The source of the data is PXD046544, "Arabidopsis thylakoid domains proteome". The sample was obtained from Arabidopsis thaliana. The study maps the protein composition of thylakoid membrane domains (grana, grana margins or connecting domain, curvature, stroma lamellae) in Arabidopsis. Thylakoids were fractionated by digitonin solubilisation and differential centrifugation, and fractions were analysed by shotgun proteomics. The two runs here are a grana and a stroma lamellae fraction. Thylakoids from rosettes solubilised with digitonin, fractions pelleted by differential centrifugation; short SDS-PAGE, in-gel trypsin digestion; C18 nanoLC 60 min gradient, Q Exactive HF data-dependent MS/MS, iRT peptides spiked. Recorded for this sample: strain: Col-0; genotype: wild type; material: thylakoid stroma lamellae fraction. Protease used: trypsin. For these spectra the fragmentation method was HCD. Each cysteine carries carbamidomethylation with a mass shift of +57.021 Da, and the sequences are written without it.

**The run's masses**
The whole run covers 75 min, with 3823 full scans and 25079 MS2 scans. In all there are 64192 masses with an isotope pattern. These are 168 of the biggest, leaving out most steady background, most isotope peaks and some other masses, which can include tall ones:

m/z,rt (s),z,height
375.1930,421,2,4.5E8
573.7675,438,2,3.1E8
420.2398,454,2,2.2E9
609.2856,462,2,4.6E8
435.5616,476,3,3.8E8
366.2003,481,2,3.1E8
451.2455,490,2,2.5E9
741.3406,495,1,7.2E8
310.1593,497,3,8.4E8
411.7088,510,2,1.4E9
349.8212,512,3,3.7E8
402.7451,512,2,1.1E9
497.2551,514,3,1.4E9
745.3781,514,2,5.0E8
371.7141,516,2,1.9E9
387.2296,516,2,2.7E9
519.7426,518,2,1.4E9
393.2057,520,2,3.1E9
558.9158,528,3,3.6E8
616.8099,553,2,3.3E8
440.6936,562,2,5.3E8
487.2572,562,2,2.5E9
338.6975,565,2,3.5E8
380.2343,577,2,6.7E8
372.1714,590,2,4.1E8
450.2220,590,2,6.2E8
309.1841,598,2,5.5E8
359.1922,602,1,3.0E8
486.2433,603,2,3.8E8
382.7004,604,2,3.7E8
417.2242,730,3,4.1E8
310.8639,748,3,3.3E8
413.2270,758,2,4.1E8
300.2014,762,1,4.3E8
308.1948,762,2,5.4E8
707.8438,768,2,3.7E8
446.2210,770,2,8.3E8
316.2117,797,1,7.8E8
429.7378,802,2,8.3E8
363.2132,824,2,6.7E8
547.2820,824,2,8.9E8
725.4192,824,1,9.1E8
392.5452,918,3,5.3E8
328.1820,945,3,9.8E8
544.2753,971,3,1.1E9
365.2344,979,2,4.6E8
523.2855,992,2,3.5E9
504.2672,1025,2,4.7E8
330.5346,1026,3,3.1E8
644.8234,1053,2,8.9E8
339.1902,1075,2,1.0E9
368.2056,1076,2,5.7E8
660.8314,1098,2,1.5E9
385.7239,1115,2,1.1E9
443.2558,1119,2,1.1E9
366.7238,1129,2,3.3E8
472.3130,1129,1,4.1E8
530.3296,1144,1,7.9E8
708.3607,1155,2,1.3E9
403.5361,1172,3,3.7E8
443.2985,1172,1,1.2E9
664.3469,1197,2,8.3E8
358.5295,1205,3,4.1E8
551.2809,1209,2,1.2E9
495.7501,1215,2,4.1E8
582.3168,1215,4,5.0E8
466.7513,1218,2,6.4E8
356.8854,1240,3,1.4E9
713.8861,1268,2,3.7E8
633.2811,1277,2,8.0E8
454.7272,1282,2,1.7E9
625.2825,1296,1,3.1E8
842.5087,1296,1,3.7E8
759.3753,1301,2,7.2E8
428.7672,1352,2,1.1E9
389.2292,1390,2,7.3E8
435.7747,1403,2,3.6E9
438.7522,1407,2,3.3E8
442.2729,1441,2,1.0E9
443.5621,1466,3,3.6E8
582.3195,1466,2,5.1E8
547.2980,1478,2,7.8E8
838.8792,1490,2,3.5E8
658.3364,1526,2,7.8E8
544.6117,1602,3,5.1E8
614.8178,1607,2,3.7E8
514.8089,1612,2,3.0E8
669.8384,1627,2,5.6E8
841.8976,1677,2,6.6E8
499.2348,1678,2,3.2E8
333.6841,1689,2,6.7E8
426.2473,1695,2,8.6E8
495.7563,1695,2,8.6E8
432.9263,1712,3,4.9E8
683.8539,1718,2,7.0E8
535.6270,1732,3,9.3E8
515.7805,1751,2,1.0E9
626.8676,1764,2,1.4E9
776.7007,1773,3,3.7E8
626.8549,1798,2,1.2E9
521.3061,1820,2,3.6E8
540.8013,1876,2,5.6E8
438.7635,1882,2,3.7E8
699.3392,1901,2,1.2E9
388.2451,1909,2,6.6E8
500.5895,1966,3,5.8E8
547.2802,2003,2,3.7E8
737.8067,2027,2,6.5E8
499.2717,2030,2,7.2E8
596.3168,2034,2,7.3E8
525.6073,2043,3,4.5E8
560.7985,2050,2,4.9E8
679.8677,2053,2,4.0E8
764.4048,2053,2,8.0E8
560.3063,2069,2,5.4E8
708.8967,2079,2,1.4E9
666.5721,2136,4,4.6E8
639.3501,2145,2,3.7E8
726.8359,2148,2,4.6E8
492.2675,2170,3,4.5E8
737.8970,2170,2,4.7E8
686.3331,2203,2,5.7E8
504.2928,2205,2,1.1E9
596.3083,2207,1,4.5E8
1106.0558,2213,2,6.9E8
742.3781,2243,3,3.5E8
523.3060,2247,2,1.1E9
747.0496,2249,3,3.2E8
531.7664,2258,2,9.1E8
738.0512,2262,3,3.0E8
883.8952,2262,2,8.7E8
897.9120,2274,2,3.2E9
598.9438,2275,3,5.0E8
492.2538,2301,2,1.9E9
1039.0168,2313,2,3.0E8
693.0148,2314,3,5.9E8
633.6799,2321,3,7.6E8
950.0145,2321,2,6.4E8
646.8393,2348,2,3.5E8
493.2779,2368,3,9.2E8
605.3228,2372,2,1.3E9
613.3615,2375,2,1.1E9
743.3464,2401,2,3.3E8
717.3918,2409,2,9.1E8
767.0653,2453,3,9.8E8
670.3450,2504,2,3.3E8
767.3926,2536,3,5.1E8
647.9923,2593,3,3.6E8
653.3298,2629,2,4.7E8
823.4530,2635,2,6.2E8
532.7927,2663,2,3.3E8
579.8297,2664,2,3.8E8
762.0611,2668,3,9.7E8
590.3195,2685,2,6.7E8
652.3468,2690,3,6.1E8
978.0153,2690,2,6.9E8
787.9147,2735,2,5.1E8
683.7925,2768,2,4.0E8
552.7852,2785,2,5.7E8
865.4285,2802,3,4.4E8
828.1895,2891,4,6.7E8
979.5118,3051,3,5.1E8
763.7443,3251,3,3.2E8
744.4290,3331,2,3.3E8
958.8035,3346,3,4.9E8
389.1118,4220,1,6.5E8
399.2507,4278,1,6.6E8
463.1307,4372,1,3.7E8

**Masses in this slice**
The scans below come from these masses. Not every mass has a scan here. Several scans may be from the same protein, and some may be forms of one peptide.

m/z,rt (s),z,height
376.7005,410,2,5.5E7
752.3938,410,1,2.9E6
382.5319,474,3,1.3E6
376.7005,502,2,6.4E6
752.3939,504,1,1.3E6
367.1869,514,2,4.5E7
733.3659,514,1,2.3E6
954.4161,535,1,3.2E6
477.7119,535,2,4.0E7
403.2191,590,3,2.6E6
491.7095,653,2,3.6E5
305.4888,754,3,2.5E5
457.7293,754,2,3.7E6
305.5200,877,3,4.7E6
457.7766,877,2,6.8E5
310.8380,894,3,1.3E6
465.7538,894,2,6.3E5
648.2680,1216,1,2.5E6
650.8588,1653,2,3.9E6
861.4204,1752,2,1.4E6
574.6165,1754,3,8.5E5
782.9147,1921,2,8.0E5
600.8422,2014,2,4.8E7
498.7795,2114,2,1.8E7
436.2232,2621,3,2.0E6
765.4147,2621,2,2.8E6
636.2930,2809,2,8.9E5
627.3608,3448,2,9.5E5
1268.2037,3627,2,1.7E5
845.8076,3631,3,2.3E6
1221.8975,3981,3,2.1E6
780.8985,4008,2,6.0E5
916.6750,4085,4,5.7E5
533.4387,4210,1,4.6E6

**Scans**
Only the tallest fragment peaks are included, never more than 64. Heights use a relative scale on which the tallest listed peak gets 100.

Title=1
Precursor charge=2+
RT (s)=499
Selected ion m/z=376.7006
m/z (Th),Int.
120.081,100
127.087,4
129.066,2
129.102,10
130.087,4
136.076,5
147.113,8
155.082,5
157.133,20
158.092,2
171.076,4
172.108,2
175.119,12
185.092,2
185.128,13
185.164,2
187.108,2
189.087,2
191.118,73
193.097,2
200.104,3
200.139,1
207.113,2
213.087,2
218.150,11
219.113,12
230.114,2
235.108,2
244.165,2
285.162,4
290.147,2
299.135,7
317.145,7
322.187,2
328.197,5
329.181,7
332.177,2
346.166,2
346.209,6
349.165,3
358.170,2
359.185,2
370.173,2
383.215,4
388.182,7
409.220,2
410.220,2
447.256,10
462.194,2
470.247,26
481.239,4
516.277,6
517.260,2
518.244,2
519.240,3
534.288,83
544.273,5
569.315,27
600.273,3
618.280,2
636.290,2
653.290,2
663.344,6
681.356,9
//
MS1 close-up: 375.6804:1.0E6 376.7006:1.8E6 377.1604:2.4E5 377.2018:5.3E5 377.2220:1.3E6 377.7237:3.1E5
ID: AFSTQAK [0.99]
Source protein: Large ribosomal subunit protein uL15c (RPL15, P25873)
Annotation: imm. F = 120.08, y5+ = 534.29, a2+ = 191.12, b2+ = 219.11, y2+ = 218.15, y4+ = 447.26, y1-H2O+ = 129.10, y6+ = 681.36, y1+ = 147.11, internal-STQ = 317.15, internal-STQA = 388.18, internal-STQ-H2O = 299.14, y3-NH3+ = 329.18, y6-H2O+ = 663.34, y3+ = 346.21, y5-H2O+ = 516.28, y3-H2O+ = 328.20, y1-NH3+ = 130.09, internal-ST-H2O = 171.08, internal-QA = 200.10, internal-FS-CO = 207.11, internal-FS = 235.11, internal-TQ = 230.11, y5-NH3+ = 517.26, y6-H2O++ = 332.18, internal-QA-CO = 172.11, internal-ST = 189.09, y2-H2O+ = 200.14

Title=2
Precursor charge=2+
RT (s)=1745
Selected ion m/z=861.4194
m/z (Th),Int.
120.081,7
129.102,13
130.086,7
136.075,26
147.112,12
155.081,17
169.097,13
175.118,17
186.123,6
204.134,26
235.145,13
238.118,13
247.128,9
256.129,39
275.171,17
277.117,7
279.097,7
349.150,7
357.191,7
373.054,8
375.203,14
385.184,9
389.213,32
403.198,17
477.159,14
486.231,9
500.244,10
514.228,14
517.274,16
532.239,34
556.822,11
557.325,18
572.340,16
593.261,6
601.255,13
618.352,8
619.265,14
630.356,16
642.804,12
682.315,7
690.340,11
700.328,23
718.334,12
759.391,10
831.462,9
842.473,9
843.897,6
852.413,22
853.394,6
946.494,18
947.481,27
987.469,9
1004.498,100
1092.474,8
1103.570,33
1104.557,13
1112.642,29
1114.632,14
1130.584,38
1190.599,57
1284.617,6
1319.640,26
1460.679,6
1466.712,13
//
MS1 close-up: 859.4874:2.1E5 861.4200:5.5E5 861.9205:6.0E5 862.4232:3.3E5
ID: PGTFESVGSTELQNAGK [0.99]
Source protein: Rhodanese-like domain-containing protein 9, chloroplastic (STR9, O48529)
Annotation: y10+ = 1004.50, y12+ = 1190.60, b3+ = 256.13, b5+ = 532.24, y11+ = 1103.57, y4+ = 389.21, y9+ = 947.48, y2+ = 204.13, y13+ = 1319.64, b7-H2O+ = 700.33, p-H2O++ = 852.41, y3+ = 275.17, b2+ = 155.08, b4+ = 403.20, y5+ = 517.27, y6+ = 630.36, b6+ = 619.27, b5-H2O+ = 514.23, a4+ = 375.20, y14+ = 1466.71, b3-H2O+ = 238.12, b6-H2O+ = 601.26, y1-H2O+ = 129.10, y1+ = 147.11, b7+ = 718.33, a7+ = 690.34, y5-NH3+ = 500.24, y7+ = 759.39, y10-NH3+ = 987.47, b4-H2O+ = 385.18, b11+ = 1092.47, imm. F = 120.08, y1-NH3+ = 130.09, internal-FE = 277.12, y2-H2O+ = 186.12

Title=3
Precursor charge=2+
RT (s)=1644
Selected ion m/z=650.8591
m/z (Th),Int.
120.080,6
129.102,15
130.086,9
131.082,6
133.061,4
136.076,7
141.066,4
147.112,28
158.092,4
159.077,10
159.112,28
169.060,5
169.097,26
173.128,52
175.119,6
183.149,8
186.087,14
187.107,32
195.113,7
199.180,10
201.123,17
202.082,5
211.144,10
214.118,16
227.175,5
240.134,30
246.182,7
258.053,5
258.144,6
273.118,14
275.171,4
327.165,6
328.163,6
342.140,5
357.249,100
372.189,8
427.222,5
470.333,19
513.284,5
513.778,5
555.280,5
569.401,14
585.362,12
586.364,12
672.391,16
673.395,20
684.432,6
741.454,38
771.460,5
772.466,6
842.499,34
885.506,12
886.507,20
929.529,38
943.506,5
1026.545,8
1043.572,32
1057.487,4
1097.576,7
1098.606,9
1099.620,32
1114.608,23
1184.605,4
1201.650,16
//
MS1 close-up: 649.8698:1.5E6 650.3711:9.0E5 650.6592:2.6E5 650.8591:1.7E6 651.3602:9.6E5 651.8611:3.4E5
ID: VSANSTGDVLPIK [0.99]
Source protein: Photosystem I reaction center subunit VI-2, chloroplastic (PSAH2, Q9SUI6)
Annotation: y3+ = 357.25, y9+ = 929.53, y7+ = 741.45, y8+ = 842.50, b2+ = 187.11, y10+ = 1043.57, b3-H2O+ = 240.13, a2+ = 159.11, y1+ = 147.11, b2-H2O+ = 169.10, y11+ = 1114.61, y4+ = 470.33, y12+ = 1201.65, y1-H2O+ = 129.10, internal-AN = 186.09, y5+ = 569.40, internal-SAN = 273.12, internal-SA = 159.08, internal-LP = 211.14, y1-NH3+ = 130.09, internal-LP-CO = 183.15, y10-NH3+ = 1026.55, b4+ = 372.19, y11-NH3+ = 1097.58, internal-SA-CO = 131.08, b3+ = 258.14, y6+ = 684.43, y10-NH3++ = 513.78, internal-NS = 202.08, y10-H2O++ = 513.28, internal-AN-CO = 158.09, internal-SA-H2O = 141.07, y12-NH3+ = 1184.61

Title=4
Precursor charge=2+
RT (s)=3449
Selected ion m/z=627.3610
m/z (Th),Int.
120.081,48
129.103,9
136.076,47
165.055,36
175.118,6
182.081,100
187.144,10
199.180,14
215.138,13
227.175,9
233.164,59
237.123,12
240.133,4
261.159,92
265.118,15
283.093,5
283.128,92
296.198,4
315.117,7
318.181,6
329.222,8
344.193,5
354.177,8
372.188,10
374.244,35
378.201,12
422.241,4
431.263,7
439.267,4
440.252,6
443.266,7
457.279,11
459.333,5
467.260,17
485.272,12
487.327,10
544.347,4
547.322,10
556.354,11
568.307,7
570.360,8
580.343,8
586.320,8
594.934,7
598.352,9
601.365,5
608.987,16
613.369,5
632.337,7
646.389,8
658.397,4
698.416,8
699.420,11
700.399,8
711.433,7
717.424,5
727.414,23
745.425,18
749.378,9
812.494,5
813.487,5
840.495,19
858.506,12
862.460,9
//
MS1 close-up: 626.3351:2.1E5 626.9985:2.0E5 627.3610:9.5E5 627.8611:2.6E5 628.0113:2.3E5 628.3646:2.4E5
ID: FLILGGGSLLTY [0.99]
Source protein: Photosystem I reaction center subunit VI-2, chloroplastic (PSAH2, Q9SUI6) (or a close relative)
Annotation: y1+ = 182.08, y2+ = 283.13, b2+ = 261.16, a2+ = 233.16, imm. F = 120.08, imm. Y = 136.08, b3+ = 374.24, b8-H2O+ = 727.41, b9-H2O+ = 840.50, b8+ = 745.43, y2-H2O+ = 265.12, internal-LI-CO = 199.18, internal-LT = 215.14, y3-H2O+ = 378.20, b9+ = 858.51, b4+ = 487.33, internal-LT-CO = 187.14, internal-LI = 227.18, y8-H2O+ = 749.38, y9-H2O+ = 862.46, a8+ = 717.42, a4+ = 459.33, b6+ = 601.37, b7+ = 658.40, b5+ = 544.35

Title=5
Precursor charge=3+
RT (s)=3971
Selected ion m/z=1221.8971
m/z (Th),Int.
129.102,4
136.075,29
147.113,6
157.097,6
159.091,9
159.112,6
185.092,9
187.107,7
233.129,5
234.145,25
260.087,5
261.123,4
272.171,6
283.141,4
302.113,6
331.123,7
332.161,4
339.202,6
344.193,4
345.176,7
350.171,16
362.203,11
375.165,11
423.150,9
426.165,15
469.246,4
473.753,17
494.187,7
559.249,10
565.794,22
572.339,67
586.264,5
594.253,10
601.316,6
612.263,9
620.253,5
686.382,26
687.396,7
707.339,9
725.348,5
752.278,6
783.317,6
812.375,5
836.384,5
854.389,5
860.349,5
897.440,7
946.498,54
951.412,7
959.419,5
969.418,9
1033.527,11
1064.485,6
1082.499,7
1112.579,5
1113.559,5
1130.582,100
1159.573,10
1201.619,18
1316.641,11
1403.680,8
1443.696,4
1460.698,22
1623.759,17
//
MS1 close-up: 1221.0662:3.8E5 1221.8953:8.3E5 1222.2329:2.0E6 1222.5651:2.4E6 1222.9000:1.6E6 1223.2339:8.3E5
ID: SVYFDLEDLGNTTGQWDVYGSDAPSPYNPLQSK [0.99]
Source protein: Photosystem I reaction center subunit VI-2, chloroplastic (PSAH2, Q9SUI6) (or a close relative)
Annotation: y10+ = 1130.58, y5+ = 572.34, y8+ = 946.50, imm. Y = 136.08, y6+ = 686.38, y2+ = 234.15, y14+ = 1460.70, y10++ = 565.79, y11+ = 1201.62, y8++ = 473.75, y15+ = 1623.76, b3+ = 350.17, internal-YFD = 426.17, y12+ = 1316.64, y3+ = 362.20, y9+ = 1033.53, internal-PYN = 375.17, internal-PSPYN = 559.25, b5-H2O+ = 594.25, imm. W = 159.09, b8+ = 969.42, b6-H2O+ = 707.34, internal-YGSD = 423.15, b5+ = 612.26, internal-PS = 185.09, y13+ = 1403.68, b2+ = 187.11, b9+ = 1082.50, y3-NH3+ = 345.18, b8-H2O+ = 951.41, internal-GSDA = 331.12, b9-H2O+ = 1064.49, internal-PLQ = 339.20, y11++ = 601.32, internal-WD = 302.11, a2+ = 159.11, y1+ = 147.11, internal-PS-CO = 157.10, y10-NH3+ = 1113.56, b7-H2O+ = 836.38, b6+ = 725.35, b7+ = 854.39, internal-GSD = 260.09, y10-H2O+ = 1112.58, internal-PY-CO = 233.13, b3-H2O+ = 332.16, y3-H2O+ = 344.19, y1-H2O+ = 129.10, internal-PY = 261.12

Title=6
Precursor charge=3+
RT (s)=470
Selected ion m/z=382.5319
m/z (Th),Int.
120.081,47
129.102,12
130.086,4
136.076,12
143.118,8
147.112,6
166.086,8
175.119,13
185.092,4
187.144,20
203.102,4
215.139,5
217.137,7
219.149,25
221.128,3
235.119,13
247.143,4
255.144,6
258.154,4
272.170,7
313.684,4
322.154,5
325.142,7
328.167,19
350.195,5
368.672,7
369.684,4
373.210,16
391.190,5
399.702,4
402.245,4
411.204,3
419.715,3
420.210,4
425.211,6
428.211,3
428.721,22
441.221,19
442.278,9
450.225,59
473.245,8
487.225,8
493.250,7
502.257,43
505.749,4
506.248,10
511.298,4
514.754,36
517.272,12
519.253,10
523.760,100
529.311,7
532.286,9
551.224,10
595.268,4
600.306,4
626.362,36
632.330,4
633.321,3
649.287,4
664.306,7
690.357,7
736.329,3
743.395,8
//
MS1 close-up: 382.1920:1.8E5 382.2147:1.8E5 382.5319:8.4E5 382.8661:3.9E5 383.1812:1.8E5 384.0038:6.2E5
ID: no peptide assigned

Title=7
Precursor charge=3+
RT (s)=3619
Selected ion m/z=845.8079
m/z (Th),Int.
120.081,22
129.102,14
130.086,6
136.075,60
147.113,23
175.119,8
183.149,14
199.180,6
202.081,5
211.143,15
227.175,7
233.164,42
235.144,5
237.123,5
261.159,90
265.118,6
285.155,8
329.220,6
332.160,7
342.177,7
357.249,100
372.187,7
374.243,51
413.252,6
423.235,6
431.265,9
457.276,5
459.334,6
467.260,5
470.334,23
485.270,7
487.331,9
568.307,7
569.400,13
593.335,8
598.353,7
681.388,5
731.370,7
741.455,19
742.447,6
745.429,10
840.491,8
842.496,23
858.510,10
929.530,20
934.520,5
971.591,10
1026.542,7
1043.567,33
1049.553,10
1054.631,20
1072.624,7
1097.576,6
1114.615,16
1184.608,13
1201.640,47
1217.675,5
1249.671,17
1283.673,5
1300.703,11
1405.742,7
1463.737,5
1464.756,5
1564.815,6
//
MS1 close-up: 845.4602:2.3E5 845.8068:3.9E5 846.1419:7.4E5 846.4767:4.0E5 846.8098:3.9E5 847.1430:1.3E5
Against scan 3, this peptide measures about 1234.70 Da heavier. Shared peaks include that scan's y4+, y5+, y7+, y8+, y9+, y10+, y11+ and y12+.
ID: FLILGGGSLLTYVSANSTGDVLPIK [0.99]
Source protein: Photosystem I reaction center subunit VI-2, chloroplastic (PSAH2, Q9SUI6)
Annotation: y3+ = 357.25, b2+ = 261.16, imm. Y = 136.08, b3+ = 374.24, y12+ = 1201.64, a2+ = 233.16, y10+ = 1043.57, y4+ = 470.33, y1+ = 147.11, y8+ = 842.50, imm. F = 120.08, y9+ = 929.53, b11-H2O+ = 1054.63, y7+ = 741.46, y11+ = 1114.62, internal-LP = 211.14, y1-H2O+ = 129.10, internal-LP-CO = 183.15, y5+ = 569.40, y12-NH3+ = 1184.61, y13+ = 1300.70, b9+ = 858.51, b10+ = 971.59, b8+ = 745.43, b4+ = 487.33, internal-LGGG = 285.16, b9-H2O+ = 840.49, b11+ = 1072.62, internal-VSAN = 372.19, internal-LI = 227.18, y10-NH3+ = 1026.54, internal-TY = 265.12, y11-NH3+ = 1097.58, internal-LI-CO = 199.18, y1-NH3+ = 130.09, y15+ = 1564.82, a4+ = 459.33, y13-NH3+ = 1283.67, b12-H2O+ = 1217.68, internal-NS = 202.08, internal-TY-CO = 237.12

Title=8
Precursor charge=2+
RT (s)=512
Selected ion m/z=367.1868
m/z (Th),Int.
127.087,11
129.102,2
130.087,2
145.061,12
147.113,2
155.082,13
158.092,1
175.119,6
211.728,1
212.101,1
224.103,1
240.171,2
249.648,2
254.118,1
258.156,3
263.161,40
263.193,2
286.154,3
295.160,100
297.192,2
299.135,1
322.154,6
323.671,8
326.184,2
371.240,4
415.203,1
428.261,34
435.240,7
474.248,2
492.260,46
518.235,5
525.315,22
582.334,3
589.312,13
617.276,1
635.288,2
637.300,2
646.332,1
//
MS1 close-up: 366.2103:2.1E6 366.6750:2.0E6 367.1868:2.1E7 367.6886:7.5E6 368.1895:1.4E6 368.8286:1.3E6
ID: SGPGIM[+15.9949]R [0.99]
Source protein: Large ribosomal subunit protein uL15c (RPL15, P25873)
Annotation: y5++ = 295.16, y4+ = 492.26, y5-CH4SO++ = 263.16, y4-CH4SO+ = 428.26, y5-CH4SO+ = 525.32, y5+ = 589.31, internal-GP = 155.08, b2+ = 145.06, internal-GP-CO = 127.09, y6++ = 323.67, y3+ = 435.24, y2+ = 322.15, y1+ = 175.12, y3-CH4SO+ = 371.24, y2-CH4SO+ = 258.16, y6-CH4SO+ = 582.33, y4-H2O+ = 474.25, internal-GPG = 212.10, b4+ = 299.14, b3-H2O+ = 224.10, y6+ = 646.33, y1-NH3+ = 158.09, internal-PGIM[+15.9949] = 415.20

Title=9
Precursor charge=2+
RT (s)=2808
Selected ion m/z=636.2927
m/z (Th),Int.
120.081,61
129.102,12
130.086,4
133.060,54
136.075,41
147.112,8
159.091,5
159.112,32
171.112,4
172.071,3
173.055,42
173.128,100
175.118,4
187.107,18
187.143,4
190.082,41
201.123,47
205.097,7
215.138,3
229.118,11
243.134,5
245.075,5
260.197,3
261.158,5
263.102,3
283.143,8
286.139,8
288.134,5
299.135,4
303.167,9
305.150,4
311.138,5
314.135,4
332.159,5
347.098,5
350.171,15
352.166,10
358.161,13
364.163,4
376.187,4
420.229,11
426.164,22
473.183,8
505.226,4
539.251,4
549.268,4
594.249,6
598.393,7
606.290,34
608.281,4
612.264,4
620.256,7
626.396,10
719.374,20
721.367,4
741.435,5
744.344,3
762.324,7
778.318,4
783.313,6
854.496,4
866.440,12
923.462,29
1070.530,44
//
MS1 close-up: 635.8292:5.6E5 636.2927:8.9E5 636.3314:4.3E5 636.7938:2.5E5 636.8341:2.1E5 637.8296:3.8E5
Against scan 5, the neutral mass is about 2392.10 Da lighter. Shared peaks include that scan's b2+, b3+ and b5+.
ID: SVYFDLEDLGN [0.99]
Source protein: Photosystem I reaction center subunit VI-2, chloroplastic (PSAH2, Q9SUI6) (or a close relative)
Annotation: imm. F = 120.08, y1+ = 133.06, y2-NH3+ = 173.06, imm. Y = 136.08, y2+ = 190.08, a2+ = 159.11, internal-YFD = 426.16, b2+ = 187.11, b3+ = 350.17, internal-DLE = 358.16, y3+ = 303.17, internal-DLED = 473.18, y3-NH3+ = 286.14, b5-H2O+ = 594.25, b3-H2O+ = 332.16, internal-FDL = 376.19, b5+ = 612.26, internal-FDLE = 505.23, internal-YFDL = 539.25, y2-H2O+ = 172.07

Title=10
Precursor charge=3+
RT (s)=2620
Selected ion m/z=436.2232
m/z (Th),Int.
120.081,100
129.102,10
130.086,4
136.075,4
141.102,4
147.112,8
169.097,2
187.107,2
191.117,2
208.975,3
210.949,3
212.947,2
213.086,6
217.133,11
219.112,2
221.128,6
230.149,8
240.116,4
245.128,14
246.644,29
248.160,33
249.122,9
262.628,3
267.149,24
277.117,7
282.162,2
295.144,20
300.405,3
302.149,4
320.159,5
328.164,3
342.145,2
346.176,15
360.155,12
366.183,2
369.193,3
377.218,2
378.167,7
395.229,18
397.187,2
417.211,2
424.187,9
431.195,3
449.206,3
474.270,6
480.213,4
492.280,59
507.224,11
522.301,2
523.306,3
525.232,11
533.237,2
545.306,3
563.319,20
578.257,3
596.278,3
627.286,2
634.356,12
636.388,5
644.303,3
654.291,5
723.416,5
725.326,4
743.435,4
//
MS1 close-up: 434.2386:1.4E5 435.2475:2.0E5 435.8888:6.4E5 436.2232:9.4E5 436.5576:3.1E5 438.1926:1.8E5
ID: FFETFAAPFTK via the M+1 peak [0.99]
Source protein: Photosystem I reaction center subunit VI-2, chloroplastic (PSAH2, Q9SUI6) (or a close relative)
Annotation: imm. F = 120.08, y4+ = 492.28, y2+ = 248.16, y4++ = 246.64, a2+ = 267.15, y5+ = 563.32, b2+ = 295.14, y3+ = 395.23, internal-PFT = 346.18, internal-PF = 245.13, y6+ = 634.36, internal-FET-H2O = 360.16, b4-H2O+ = 507.22, internal-PF-CO = 217.13, b4+ = 525.23, y1-H2O+ = 129.10, internal-TF = 249.12, b3+ = 424.19, y2-H2O+ = 230.15, y1+ = 147.11, internal-FET = 378.17, internal-FE = 277.12, y4-H2O+ = 474.27, internal-TF-CO = 221.13, b5-H2O+ = 654.29, internal-TFA = 320.16, internal-TFA-H2O = 302.15, internal-AP-CO = 141.10, b6-H2O+ = 725.33, y1-NH3+ = 130.09, internal-PFT-H2O = 328.16, y5-H2O+ = 545.31, internal-APFT = 417.21, internal-AP = 169.10, y3-H2O+ = 377.22, internal-FA-CO = 191.12, y5++ = 282.16, internal-FA = 219.11

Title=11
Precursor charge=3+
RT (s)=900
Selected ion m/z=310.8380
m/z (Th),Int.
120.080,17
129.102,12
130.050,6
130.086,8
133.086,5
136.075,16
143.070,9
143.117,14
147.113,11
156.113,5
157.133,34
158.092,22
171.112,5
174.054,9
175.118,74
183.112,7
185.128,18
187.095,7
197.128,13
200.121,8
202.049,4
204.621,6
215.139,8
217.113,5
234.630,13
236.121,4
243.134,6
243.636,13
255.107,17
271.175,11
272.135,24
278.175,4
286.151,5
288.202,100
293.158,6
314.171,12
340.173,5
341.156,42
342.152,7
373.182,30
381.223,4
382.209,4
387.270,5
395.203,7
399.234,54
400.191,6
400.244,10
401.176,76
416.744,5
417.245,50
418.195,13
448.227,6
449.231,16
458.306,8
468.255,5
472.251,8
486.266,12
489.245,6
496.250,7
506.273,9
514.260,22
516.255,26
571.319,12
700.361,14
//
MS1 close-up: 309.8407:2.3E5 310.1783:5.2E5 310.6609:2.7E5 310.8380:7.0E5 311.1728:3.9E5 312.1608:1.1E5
ID: DREIELR [0.95]
Source protein: Chaperone protein ClpC1, chloroplastic (CLPC1, Q9FI56)
Annotation: y2+ = 288.20, b3+ = 401.18, y1+ = 175.12, y3-H2O+ = 399.23, y3+ = 417.25, a3+ = 373.18, b2+ = 272.14, b4+ = 514.26, y1-NH3+ = 158.09, b2-NH3+ = 255.11, a4+ = 486.27, y2-NH3+ = 271.18, y3-H2O++ = 200.12, internal-EI-CO = 215.14, b4-H2O+ = 496.25, internal-EI = 243.13, internal-RE = 286.15

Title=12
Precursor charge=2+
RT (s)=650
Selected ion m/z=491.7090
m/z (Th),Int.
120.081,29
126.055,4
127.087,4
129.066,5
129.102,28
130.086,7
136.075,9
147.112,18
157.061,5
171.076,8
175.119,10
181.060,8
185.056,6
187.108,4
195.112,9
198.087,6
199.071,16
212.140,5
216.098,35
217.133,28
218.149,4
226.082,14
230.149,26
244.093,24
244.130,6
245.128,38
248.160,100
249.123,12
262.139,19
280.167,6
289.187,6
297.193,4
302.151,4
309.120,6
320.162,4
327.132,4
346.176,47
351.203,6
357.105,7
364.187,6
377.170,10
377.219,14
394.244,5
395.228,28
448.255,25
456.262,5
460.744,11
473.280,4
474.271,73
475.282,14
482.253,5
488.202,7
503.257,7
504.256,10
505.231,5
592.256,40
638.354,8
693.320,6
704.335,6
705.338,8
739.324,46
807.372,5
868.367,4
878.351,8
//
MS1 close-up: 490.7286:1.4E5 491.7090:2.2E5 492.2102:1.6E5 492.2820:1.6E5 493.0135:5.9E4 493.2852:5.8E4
ID: NEFSQDS[+27.9949]K [0.90]
Source protein: Rhodanese-like domain-containing protein 9, chloroplastic (STR9, O48529)
Annotation: y6+ = 739.32, y5+ = 592.26, a2+ = 216.10, imm. F = 120.08, y1-H2O+ = 129.10, b2+ = 244.09, y2+ = 262.14, y1+ = 147.11, b2-H2O+ = 226.08, y3+ = 377.17, y1-NH3+ = 130.09, y4-NH3+ = 488.20, y2-H2O+ = 244.13, y7+ = 868.37

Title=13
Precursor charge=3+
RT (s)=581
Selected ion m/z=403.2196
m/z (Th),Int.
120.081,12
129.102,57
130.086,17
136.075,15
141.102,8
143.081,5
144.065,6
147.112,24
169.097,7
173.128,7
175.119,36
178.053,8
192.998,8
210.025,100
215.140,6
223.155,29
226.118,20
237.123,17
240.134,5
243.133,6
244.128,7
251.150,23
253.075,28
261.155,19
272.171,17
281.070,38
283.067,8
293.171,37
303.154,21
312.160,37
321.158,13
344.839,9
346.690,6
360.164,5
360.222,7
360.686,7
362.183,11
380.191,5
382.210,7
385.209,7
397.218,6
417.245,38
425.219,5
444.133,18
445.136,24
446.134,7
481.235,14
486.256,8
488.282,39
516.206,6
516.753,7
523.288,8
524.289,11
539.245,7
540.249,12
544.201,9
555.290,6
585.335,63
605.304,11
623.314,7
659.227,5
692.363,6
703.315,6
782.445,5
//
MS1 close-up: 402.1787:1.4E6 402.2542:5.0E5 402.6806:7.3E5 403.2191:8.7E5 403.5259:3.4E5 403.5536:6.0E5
ID: HIEKDPALER [0.99]
Source protein: Chaperone protein ClpC1, chloroplastic (CLPC1, Q9FI56) (or a close relative)
Annotation: y5+ = 585.34, y4+ = 488.28, y3+ = 417.25, y5++ = 293.17, b5++ = 312.16, y1+ = 175.12, a2+ = 223.16, b2+ = 251.15, b5-H2O++ = 303.15, b5-H2O+ = 605.30, b3-H2O+ = 362.18, internal-IEKD = 486.26, b6++ = 360.69, b5+ = 623.31, p-H2O+++ = 397.22, b3+ = 380.19

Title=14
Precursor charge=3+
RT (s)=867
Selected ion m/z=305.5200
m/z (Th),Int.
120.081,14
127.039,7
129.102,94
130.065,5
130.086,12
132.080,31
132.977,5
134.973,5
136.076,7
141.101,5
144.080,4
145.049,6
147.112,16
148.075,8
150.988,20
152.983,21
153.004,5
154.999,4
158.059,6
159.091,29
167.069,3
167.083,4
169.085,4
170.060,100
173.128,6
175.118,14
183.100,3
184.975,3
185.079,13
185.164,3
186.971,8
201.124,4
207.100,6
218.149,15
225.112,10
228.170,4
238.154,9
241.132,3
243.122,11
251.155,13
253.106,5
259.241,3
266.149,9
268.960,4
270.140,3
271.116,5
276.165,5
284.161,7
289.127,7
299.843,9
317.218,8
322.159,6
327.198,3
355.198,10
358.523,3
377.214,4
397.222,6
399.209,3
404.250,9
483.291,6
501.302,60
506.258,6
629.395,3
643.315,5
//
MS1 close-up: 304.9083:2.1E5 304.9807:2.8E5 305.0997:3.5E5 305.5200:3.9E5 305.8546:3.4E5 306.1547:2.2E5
ID: WVKPSVAK [0.99]
Source protein: Large ribosomal subunit protein uL15c (RPL15, P25873)
Annotation: y1-H2O+ = 129.10, y5+ = 501.30, imm. W = 159.09, y1+ = 147.11, y2+ = 218.15, y5++ = 251.16, y1-NH3+ = 130.09, internal-PSVA = 355.20, p-NH3+++ = 299.84, y4+ = 404.25, internal-PSV-H2O = 266.15, y3+ = 317.22, internal-PSV = 284.16, y5-H2O+ = 483.29, b3-NH3+ = 397.22, y2-NH3+ = 201.12, y6+ = 629.40

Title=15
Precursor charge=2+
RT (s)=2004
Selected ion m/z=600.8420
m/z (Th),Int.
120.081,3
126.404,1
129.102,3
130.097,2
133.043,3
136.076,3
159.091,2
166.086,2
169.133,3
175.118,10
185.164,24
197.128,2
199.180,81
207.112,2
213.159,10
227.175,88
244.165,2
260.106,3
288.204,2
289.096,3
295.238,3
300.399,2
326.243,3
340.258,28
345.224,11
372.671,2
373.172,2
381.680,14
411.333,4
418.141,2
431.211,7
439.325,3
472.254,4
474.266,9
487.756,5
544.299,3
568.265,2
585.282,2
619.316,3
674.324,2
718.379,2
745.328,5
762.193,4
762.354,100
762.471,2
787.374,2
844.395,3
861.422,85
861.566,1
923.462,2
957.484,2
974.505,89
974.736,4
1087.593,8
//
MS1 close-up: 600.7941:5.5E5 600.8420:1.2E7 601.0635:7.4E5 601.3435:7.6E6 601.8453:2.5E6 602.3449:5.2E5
ID: LLLVCQEGLR [0.99]
Source protein: Rhodanese-like domain-containing protein 9, chloroplastic (STR9, O48529)
Annotation: y6+ = 762.35, y8+ = 974.51, b2+ = 227.18, y7+ = 861.42, a2+ = 199.18, b3+ = 340.26, internal-LV-CO = 185.16, y6++ = 381.68, y3+ = 345.22, internal-LV = 213.16, y1+ = 175.12, y4+ = 474.27, y9+ = 1087.59, y7++ = 431.21, y8++ = 487.76, y6-NH3+ = 745.33, a4+ = 411.33, imm. C(cam) = 133.04, y9++ = 544.30, b4+ = 439.33, internal-LLV = 326.24, y7-NH3+ = 844.40, internal-CQ = 289.10, internal-VC = 260.11, y8-NH3+ = 957.48, y2+ = 288.20

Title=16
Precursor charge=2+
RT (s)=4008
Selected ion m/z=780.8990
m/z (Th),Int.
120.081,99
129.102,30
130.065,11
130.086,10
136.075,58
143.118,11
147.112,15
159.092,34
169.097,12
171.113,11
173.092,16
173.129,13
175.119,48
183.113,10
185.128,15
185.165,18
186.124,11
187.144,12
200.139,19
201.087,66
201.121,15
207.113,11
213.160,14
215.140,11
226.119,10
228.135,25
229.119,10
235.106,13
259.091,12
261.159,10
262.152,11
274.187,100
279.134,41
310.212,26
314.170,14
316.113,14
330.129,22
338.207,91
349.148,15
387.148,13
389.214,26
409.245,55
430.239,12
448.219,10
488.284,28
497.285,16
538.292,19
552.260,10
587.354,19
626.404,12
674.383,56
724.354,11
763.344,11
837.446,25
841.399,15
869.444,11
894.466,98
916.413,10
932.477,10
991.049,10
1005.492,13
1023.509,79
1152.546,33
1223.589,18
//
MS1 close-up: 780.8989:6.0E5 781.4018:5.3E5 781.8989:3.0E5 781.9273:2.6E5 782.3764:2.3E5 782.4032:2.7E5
ID: [-17.0265]-QLIAEEGYSVVDVR [0.99]
Source protein: Rhodanese-like domain-containing protein 9, chloroplastic (STR9, O48529)
Annotation: y2+ = 274.19, y8+ = 894.47, b3+ = 338.21, y9+ = 1023.51, internal-AE = 201.09, imm. Y = 136.08, y6+ = 674.38, b4+ = 409.25, y1+ = 175.12, y10+ = 1152.55, y4+ = 488.28, a3+ = 310.21, y3+ = 389.21, y7+ = 837.45, internal-AEE = 330.13, y5+ = 587.35, b5+ = 538.29, y11+ = 1223.59, internal-AE-CO = 173.09, internal-IA = 185.13, internal-EEG = 316.11, internal-IAE = 314.17, internal-AEEG = 387.15, y9-H2O+ = 1005.49, internal-EE = 259.09, b7+ = 724.35, b2-H2O+ = 207.11

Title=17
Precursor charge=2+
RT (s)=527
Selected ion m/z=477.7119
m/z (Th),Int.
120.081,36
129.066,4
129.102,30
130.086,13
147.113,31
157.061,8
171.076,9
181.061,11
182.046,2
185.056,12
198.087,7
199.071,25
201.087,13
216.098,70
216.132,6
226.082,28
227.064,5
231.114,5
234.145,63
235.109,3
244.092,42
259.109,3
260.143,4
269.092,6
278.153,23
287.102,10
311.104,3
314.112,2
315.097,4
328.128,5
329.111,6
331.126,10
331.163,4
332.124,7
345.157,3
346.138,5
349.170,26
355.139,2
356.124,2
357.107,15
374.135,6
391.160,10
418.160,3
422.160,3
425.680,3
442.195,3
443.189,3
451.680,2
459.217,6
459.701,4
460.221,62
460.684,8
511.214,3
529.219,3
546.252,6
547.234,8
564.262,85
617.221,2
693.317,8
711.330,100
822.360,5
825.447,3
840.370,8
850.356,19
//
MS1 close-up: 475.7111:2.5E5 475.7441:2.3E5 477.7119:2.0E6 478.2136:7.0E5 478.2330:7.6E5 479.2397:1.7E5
Against scan 12, this peptide measures about 27.99 Da lighter. Shared peaks include that scan's b2+ and y1+. Moved by the same mass: scan 12's y2+ to 234.15, y3+ to 349.17, y5+ to 564.26, y6+ to 711.33, y7+ to 840.37.
ID: NEFSQDSK [0.99]
Source protein: Rhodanese-like domain-containing protein 9, chloroplastic (STR9, O48529)
Annotation: y6+ = 711.33, y5+ = 564.26, a2+ = 216.10, y2+ = 234.15, b2+ = 244.09, imm. F = 120.08, y1+ = 147.11, y1-H2O+ = 129.10, b2-H2O+ = 226.08, y3+ = 349.17, y1-NH3+ = 130.09, internal-SQD = 331.13, b3+ = 391.16, y6-H2O+ = 693.32, y7+ = 840.37, y5-NH3+ = 547.23, y2-H2O+ = 216.13, y5-H2O+ = 546.25, y4-H2O+ = 459.22, b3-NH3+ = 374.14, y7-H2O+ = 822.36, b2-NH3+ = 227.06, y3-H2O+ = 331.16, internal-FS = 235.11

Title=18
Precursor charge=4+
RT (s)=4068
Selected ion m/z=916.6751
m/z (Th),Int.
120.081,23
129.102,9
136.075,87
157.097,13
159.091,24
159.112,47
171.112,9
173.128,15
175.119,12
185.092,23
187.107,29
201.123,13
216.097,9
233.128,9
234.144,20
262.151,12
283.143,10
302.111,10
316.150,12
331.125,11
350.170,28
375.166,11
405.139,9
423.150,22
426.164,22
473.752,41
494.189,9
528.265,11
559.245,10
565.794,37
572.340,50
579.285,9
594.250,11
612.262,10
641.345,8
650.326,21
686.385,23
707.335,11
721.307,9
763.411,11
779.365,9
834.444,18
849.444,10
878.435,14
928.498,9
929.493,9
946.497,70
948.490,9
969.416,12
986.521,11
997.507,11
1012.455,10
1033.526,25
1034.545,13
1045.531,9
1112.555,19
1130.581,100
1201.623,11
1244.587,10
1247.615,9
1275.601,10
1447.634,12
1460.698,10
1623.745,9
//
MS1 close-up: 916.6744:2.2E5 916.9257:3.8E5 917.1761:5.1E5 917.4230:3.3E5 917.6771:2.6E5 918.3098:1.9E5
Same neutral mass as scan 5, in a different charge state, but 2 min later. The peaks in common include that scan's y6+, y8+, y8++, y9+, y10+, y10++, y11+ and y14+.
ID: SVYFDLEDLGNTTGQWDVYGSDAPSPYNPLQSK [0.90]
Source protein: Photosystem I reaction center subunit VI-2, chloroplastic (PSAH2, Q9SUI6) (or a close relative)
Annotation: y10+ = 1130.58, imm. Y = 136.08, y8+ = 946.50, y5+ = 572.34, a2+ = 159.11, y8++ = 473.75, y10++ = 565.79, b2+ = 187.11, b3+ = 350.17, y9+ = 1033.53, imm. W = 159.09, y6+ = 686.39, imm. F = 120.08, internal-PS = 185.09, internal-YGSD = 423.15, internal-YFD = 426.16, y2+ = 234.14, internal-PS-CO = 157.10, b8+ = 969.42, internal-PYN = 375.17, b5-H2O+ = 594.25, y11+ = 1201.62, b6-H2O+ = 707.34, internal-GSDA = 331.13, internal-WD = 302.11, y7+ = 849.44, b5+ = 612.26, y14+ = 1460.70, internal-PSPYN = 559.25, y1-H2O+ = 129.10, internal-NT = 216.10, internal-LG = 171.11

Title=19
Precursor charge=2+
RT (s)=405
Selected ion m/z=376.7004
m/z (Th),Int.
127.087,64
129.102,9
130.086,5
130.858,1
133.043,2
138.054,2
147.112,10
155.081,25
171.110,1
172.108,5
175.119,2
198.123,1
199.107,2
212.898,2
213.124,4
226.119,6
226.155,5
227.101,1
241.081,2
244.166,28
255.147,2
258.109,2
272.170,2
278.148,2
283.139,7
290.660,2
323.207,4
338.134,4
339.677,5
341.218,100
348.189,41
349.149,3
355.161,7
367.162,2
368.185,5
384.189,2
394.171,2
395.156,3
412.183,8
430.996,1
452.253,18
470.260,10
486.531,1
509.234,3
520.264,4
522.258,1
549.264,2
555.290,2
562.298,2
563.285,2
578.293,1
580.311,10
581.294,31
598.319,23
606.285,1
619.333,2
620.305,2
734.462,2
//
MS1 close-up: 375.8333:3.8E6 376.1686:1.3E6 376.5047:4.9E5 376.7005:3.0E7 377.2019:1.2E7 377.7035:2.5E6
ID: GPQEPPK [0.99]
Source protein: Photosystem I reaction center subunit VI-2, chloroplastic (PSAH2, Q9SUI6) (or a close relative)
Annotation: y3+ = 341.22, a2+ = 127.09, y6++ = 348.19, y5-NH3+ = 581.29, y2+ = 244.17, b2+ = 155.08, y5+ = 598.32, y4-H2O+ = 452.25, y1+ = 147.11, y4+ = 470.26, y5-H2O+ = 580.31, y1-H2O+ = 129.10, b4+ = 412.18, internal-PQE = 355.16, b3+ = 283.14, internal-PQ = 226.12, y2-H2O+ = 226.16, y6-NH3++ = 339.68, y1-NH3+ = 130.09, p-NH3++ = 368.19, y3-H2O+ = 323.21, b4-NH3+ = 395.16, b5+ = 509.23, b4-H2O+ = 394.17, internal-QE = 258.11, y5-H2O++ = 290.66, a4+ = 384.19, internal-EP-CO = 199.11, internal-PQEPP = 549.26, a3+ = 255.15, internal-PQ-CO = 198.12, internal-EP = 227.10, b6+ = 606.29, a6+ = 578.29

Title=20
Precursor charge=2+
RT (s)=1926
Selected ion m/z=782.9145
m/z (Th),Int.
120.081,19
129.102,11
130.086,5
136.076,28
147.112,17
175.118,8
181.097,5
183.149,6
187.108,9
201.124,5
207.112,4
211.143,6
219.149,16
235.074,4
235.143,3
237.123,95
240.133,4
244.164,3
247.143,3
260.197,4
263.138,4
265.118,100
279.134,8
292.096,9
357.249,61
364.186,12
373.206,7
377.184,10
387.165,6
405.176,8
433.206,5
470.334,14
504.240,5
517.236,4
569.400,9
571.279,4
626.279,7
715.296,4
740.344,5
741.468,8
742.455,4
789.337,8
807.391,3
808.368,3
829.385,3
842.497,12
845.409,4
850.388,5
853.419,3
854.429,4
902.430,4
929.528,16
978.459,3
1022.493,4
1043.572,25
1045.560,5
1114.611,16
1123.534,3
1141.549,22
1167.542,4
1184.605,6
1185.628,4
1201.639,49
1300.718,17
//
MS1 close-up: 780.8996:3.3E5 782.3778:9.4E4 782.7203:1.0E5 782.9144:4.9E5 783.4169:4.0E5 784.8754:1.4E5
Compared with scan 3, this peptide measures about 264.11 Da heavier. Recurring here: that scan's y3+, y4+, y5+, y8+, y9+, y10+, y11+ and y12+.
ID: TYVSANSTGDVLPIK [0.99]
Source protein: Photosystem I reaction center subunit VI-2, chloroplastic (PSAH2, Q9SUI6)
Annotation: b2+ = 265.12, a2+ = 237.12, y3+ = 357.25, y12+ = 1201.64, imm. Y = 136.08, y10+ = 1043.57, y1+ = 147.11, y13+ = 1300.72, y11+ = 1114.61, y9+ = 929.53, y4+ = 470.33, b3+ = 364.19, y8+ = 842.50, y1-H2O+ = 129.10, y5+ = 569.40, internal-VS = 187.11, internal-LP-CO = 183.15, internal-LP = 211.14, y12-NH3+ = 1184.61, y1-NH3+ = 130.09, b4-H2O+ = 433.21, b5-H2O+ = 504.24, internal-YV = 263.14, y2+ = 260.20, internal-YV-CO = 235.14

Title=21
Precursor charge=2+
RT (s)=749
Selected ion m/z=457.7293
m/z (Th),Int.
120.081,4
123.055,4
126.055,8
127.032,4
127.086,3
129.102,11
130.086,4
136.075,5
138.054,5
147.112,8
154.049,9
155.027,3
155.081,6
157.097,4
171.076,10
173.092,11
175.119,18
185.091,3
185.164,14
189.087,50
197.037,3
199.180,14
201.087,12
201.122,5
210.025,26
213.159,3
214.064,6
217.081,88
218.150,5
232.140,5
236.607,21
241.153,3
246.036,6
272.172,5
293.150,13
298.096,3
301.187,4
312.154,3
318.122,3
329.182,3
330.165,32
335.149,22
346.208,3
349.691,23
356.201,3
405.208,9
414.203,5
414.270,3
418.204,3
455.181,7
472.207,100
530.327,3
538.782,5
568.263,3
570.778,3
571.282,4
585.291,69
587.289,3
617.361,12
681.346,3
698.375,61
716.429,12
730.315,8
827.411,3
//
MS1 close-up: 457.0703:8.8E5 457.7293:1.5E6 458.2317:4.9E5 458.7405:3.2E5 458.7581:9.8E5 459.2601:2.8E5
ID: [+42.0106]-SSLLHCR [0.99]
Source protein: Eukaryotic translation initiation factor 5B (T22I11.2, Q9LPV0)
Annotation: y3+ = 472.21, b2+ = 217.08, y4+ = 585.29, y5+ = 698.38, a2+ = 189.09, b3+ = 330.17, y5++ = 349.69, y2+ = 335.15, y1+ = 175.12, y4++ = 293.15, y3-NH3+ = 455.18, internal-SL = 201.12, y5-NH3+ = 681.35, y2-NH3+ = 318.12, b3-H2O+ = 312.15, y4-NH3+ = 568.26, internal-HC = 298.10

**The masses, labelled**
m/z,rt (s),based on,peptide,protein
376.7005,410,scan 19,GPQEPPK,PSAH2 (or a close relative)
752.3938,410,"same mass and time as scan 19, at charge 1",GPQEPPK,PSAH2 (or a close relative)
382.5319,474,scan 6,unknown,-
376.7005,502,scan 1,AFSTQAK,RPL15
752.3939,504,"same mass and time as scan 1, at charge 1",AFSTQAK,RPL15
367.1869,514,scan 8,SGPGIM[+15.9949]R,RPL15
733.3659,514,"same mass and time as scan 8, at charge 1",SGPGIM[+15.9949]R,RPL15
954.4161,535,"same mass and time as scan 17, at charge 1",NEFSQDSK,STR9
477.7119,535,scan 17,NEFSQDSK,STR9
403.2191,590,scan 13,HIEKDPALER,CLPC1 (or a close relative)
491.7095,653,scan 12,NEFSQDS[+27.9949]K,STR9
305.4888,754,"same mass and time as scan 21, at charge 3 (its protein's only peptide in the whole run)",[+42.0106]-SSLLHCR,T22I11.2 (rests on one peptide)
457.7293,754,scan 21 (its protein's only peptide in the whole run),[+42.0106]-SSLLHCR,T22I11.2 (rests on one peptide)
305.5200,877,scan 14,WVKPSVAK,RPL15
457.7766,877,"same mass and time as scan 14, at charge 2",WVKPSVAK,RPL15
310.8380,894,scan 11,DREIELR,CLPC1
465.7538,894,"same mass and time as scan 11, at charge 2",DREIELR,CLPC1
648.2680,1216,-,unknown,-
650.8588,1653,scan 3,VSANSTGDVLPIK,PSAH2
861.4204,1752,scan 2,PGTFESVGSTELQNAGK,STR9
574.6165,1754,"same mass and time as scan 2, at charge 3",PGTFESVGSTELQNAGK,STR9
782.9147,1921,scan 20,TYVSANSTGDVLPIK,PSAH2
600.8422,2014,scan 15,LLLVCQEGLR,STR9
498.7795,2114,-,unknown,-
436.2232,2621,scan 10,FFETFAAPFTK via the M+1 peak,PSAH2 (or a close relative)
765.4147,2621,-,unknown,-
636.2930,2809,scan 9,SVYFDLEDLGN,PSAH2 (or a close relative)
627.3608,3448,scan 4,FLILGGGSLLTY,PSAH2 (or a close relative)
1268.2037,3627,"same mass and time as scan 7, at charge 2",FLILGGGSLLTYVSANSTGDVLPIK,PSAH2
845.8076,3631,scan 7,FLILGGGSLLTYVSANSTGDVLPIK,PSAH2
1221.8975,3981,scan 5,SVYFDLEDLGNTTGQWDVYGSDAPSPYNPLQSK,PSAH2 (or a close relative)
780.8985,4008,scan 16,[-17.0265]-QLIAEEGYSVVDVR,STR9
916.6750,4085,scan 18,SVYFDLEDLGNTTGQWDVYGSDAPSPYNPLQSK,PSAH2 (or a close relative)
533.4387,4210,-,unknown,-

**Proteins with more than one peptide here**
- Scans 1, 8 and 14: 3 peptides of Large ribosomal subunit protein uL15c (RPL15, P25873). These scans cover residues 122-128, 217-223 and 242-249 of its 277 residues.
- Scans 2, 12, 15, 16 and 17: 4 peptides of Rhodanese-like domain-containing protein 9, chloroplastic (STR9, O48529). These scans cover residues 59-72, 133-150 and 178-194 of its 234 residues.
- Scans 3, 4, 5, 7, 9, 10, 18, 19 and 20: 8 peptides of Photosystem I reaction center subunit VI-2, chloroplastic (PSAH2, Q9SUI6). These scans cover residues 56-99, 106-130 and 132-138 of its 145 residues. 5 of the peptides could also come from a close relative.
- Scans 11 and 13: 2 peptides of Chaperone protein ClpC1, chloroplastic (CLPC1, Q9FI56). These scans cover residues 417-426 and 538-544 of its 929 residues. 1 of the peptides could also come from a close relative.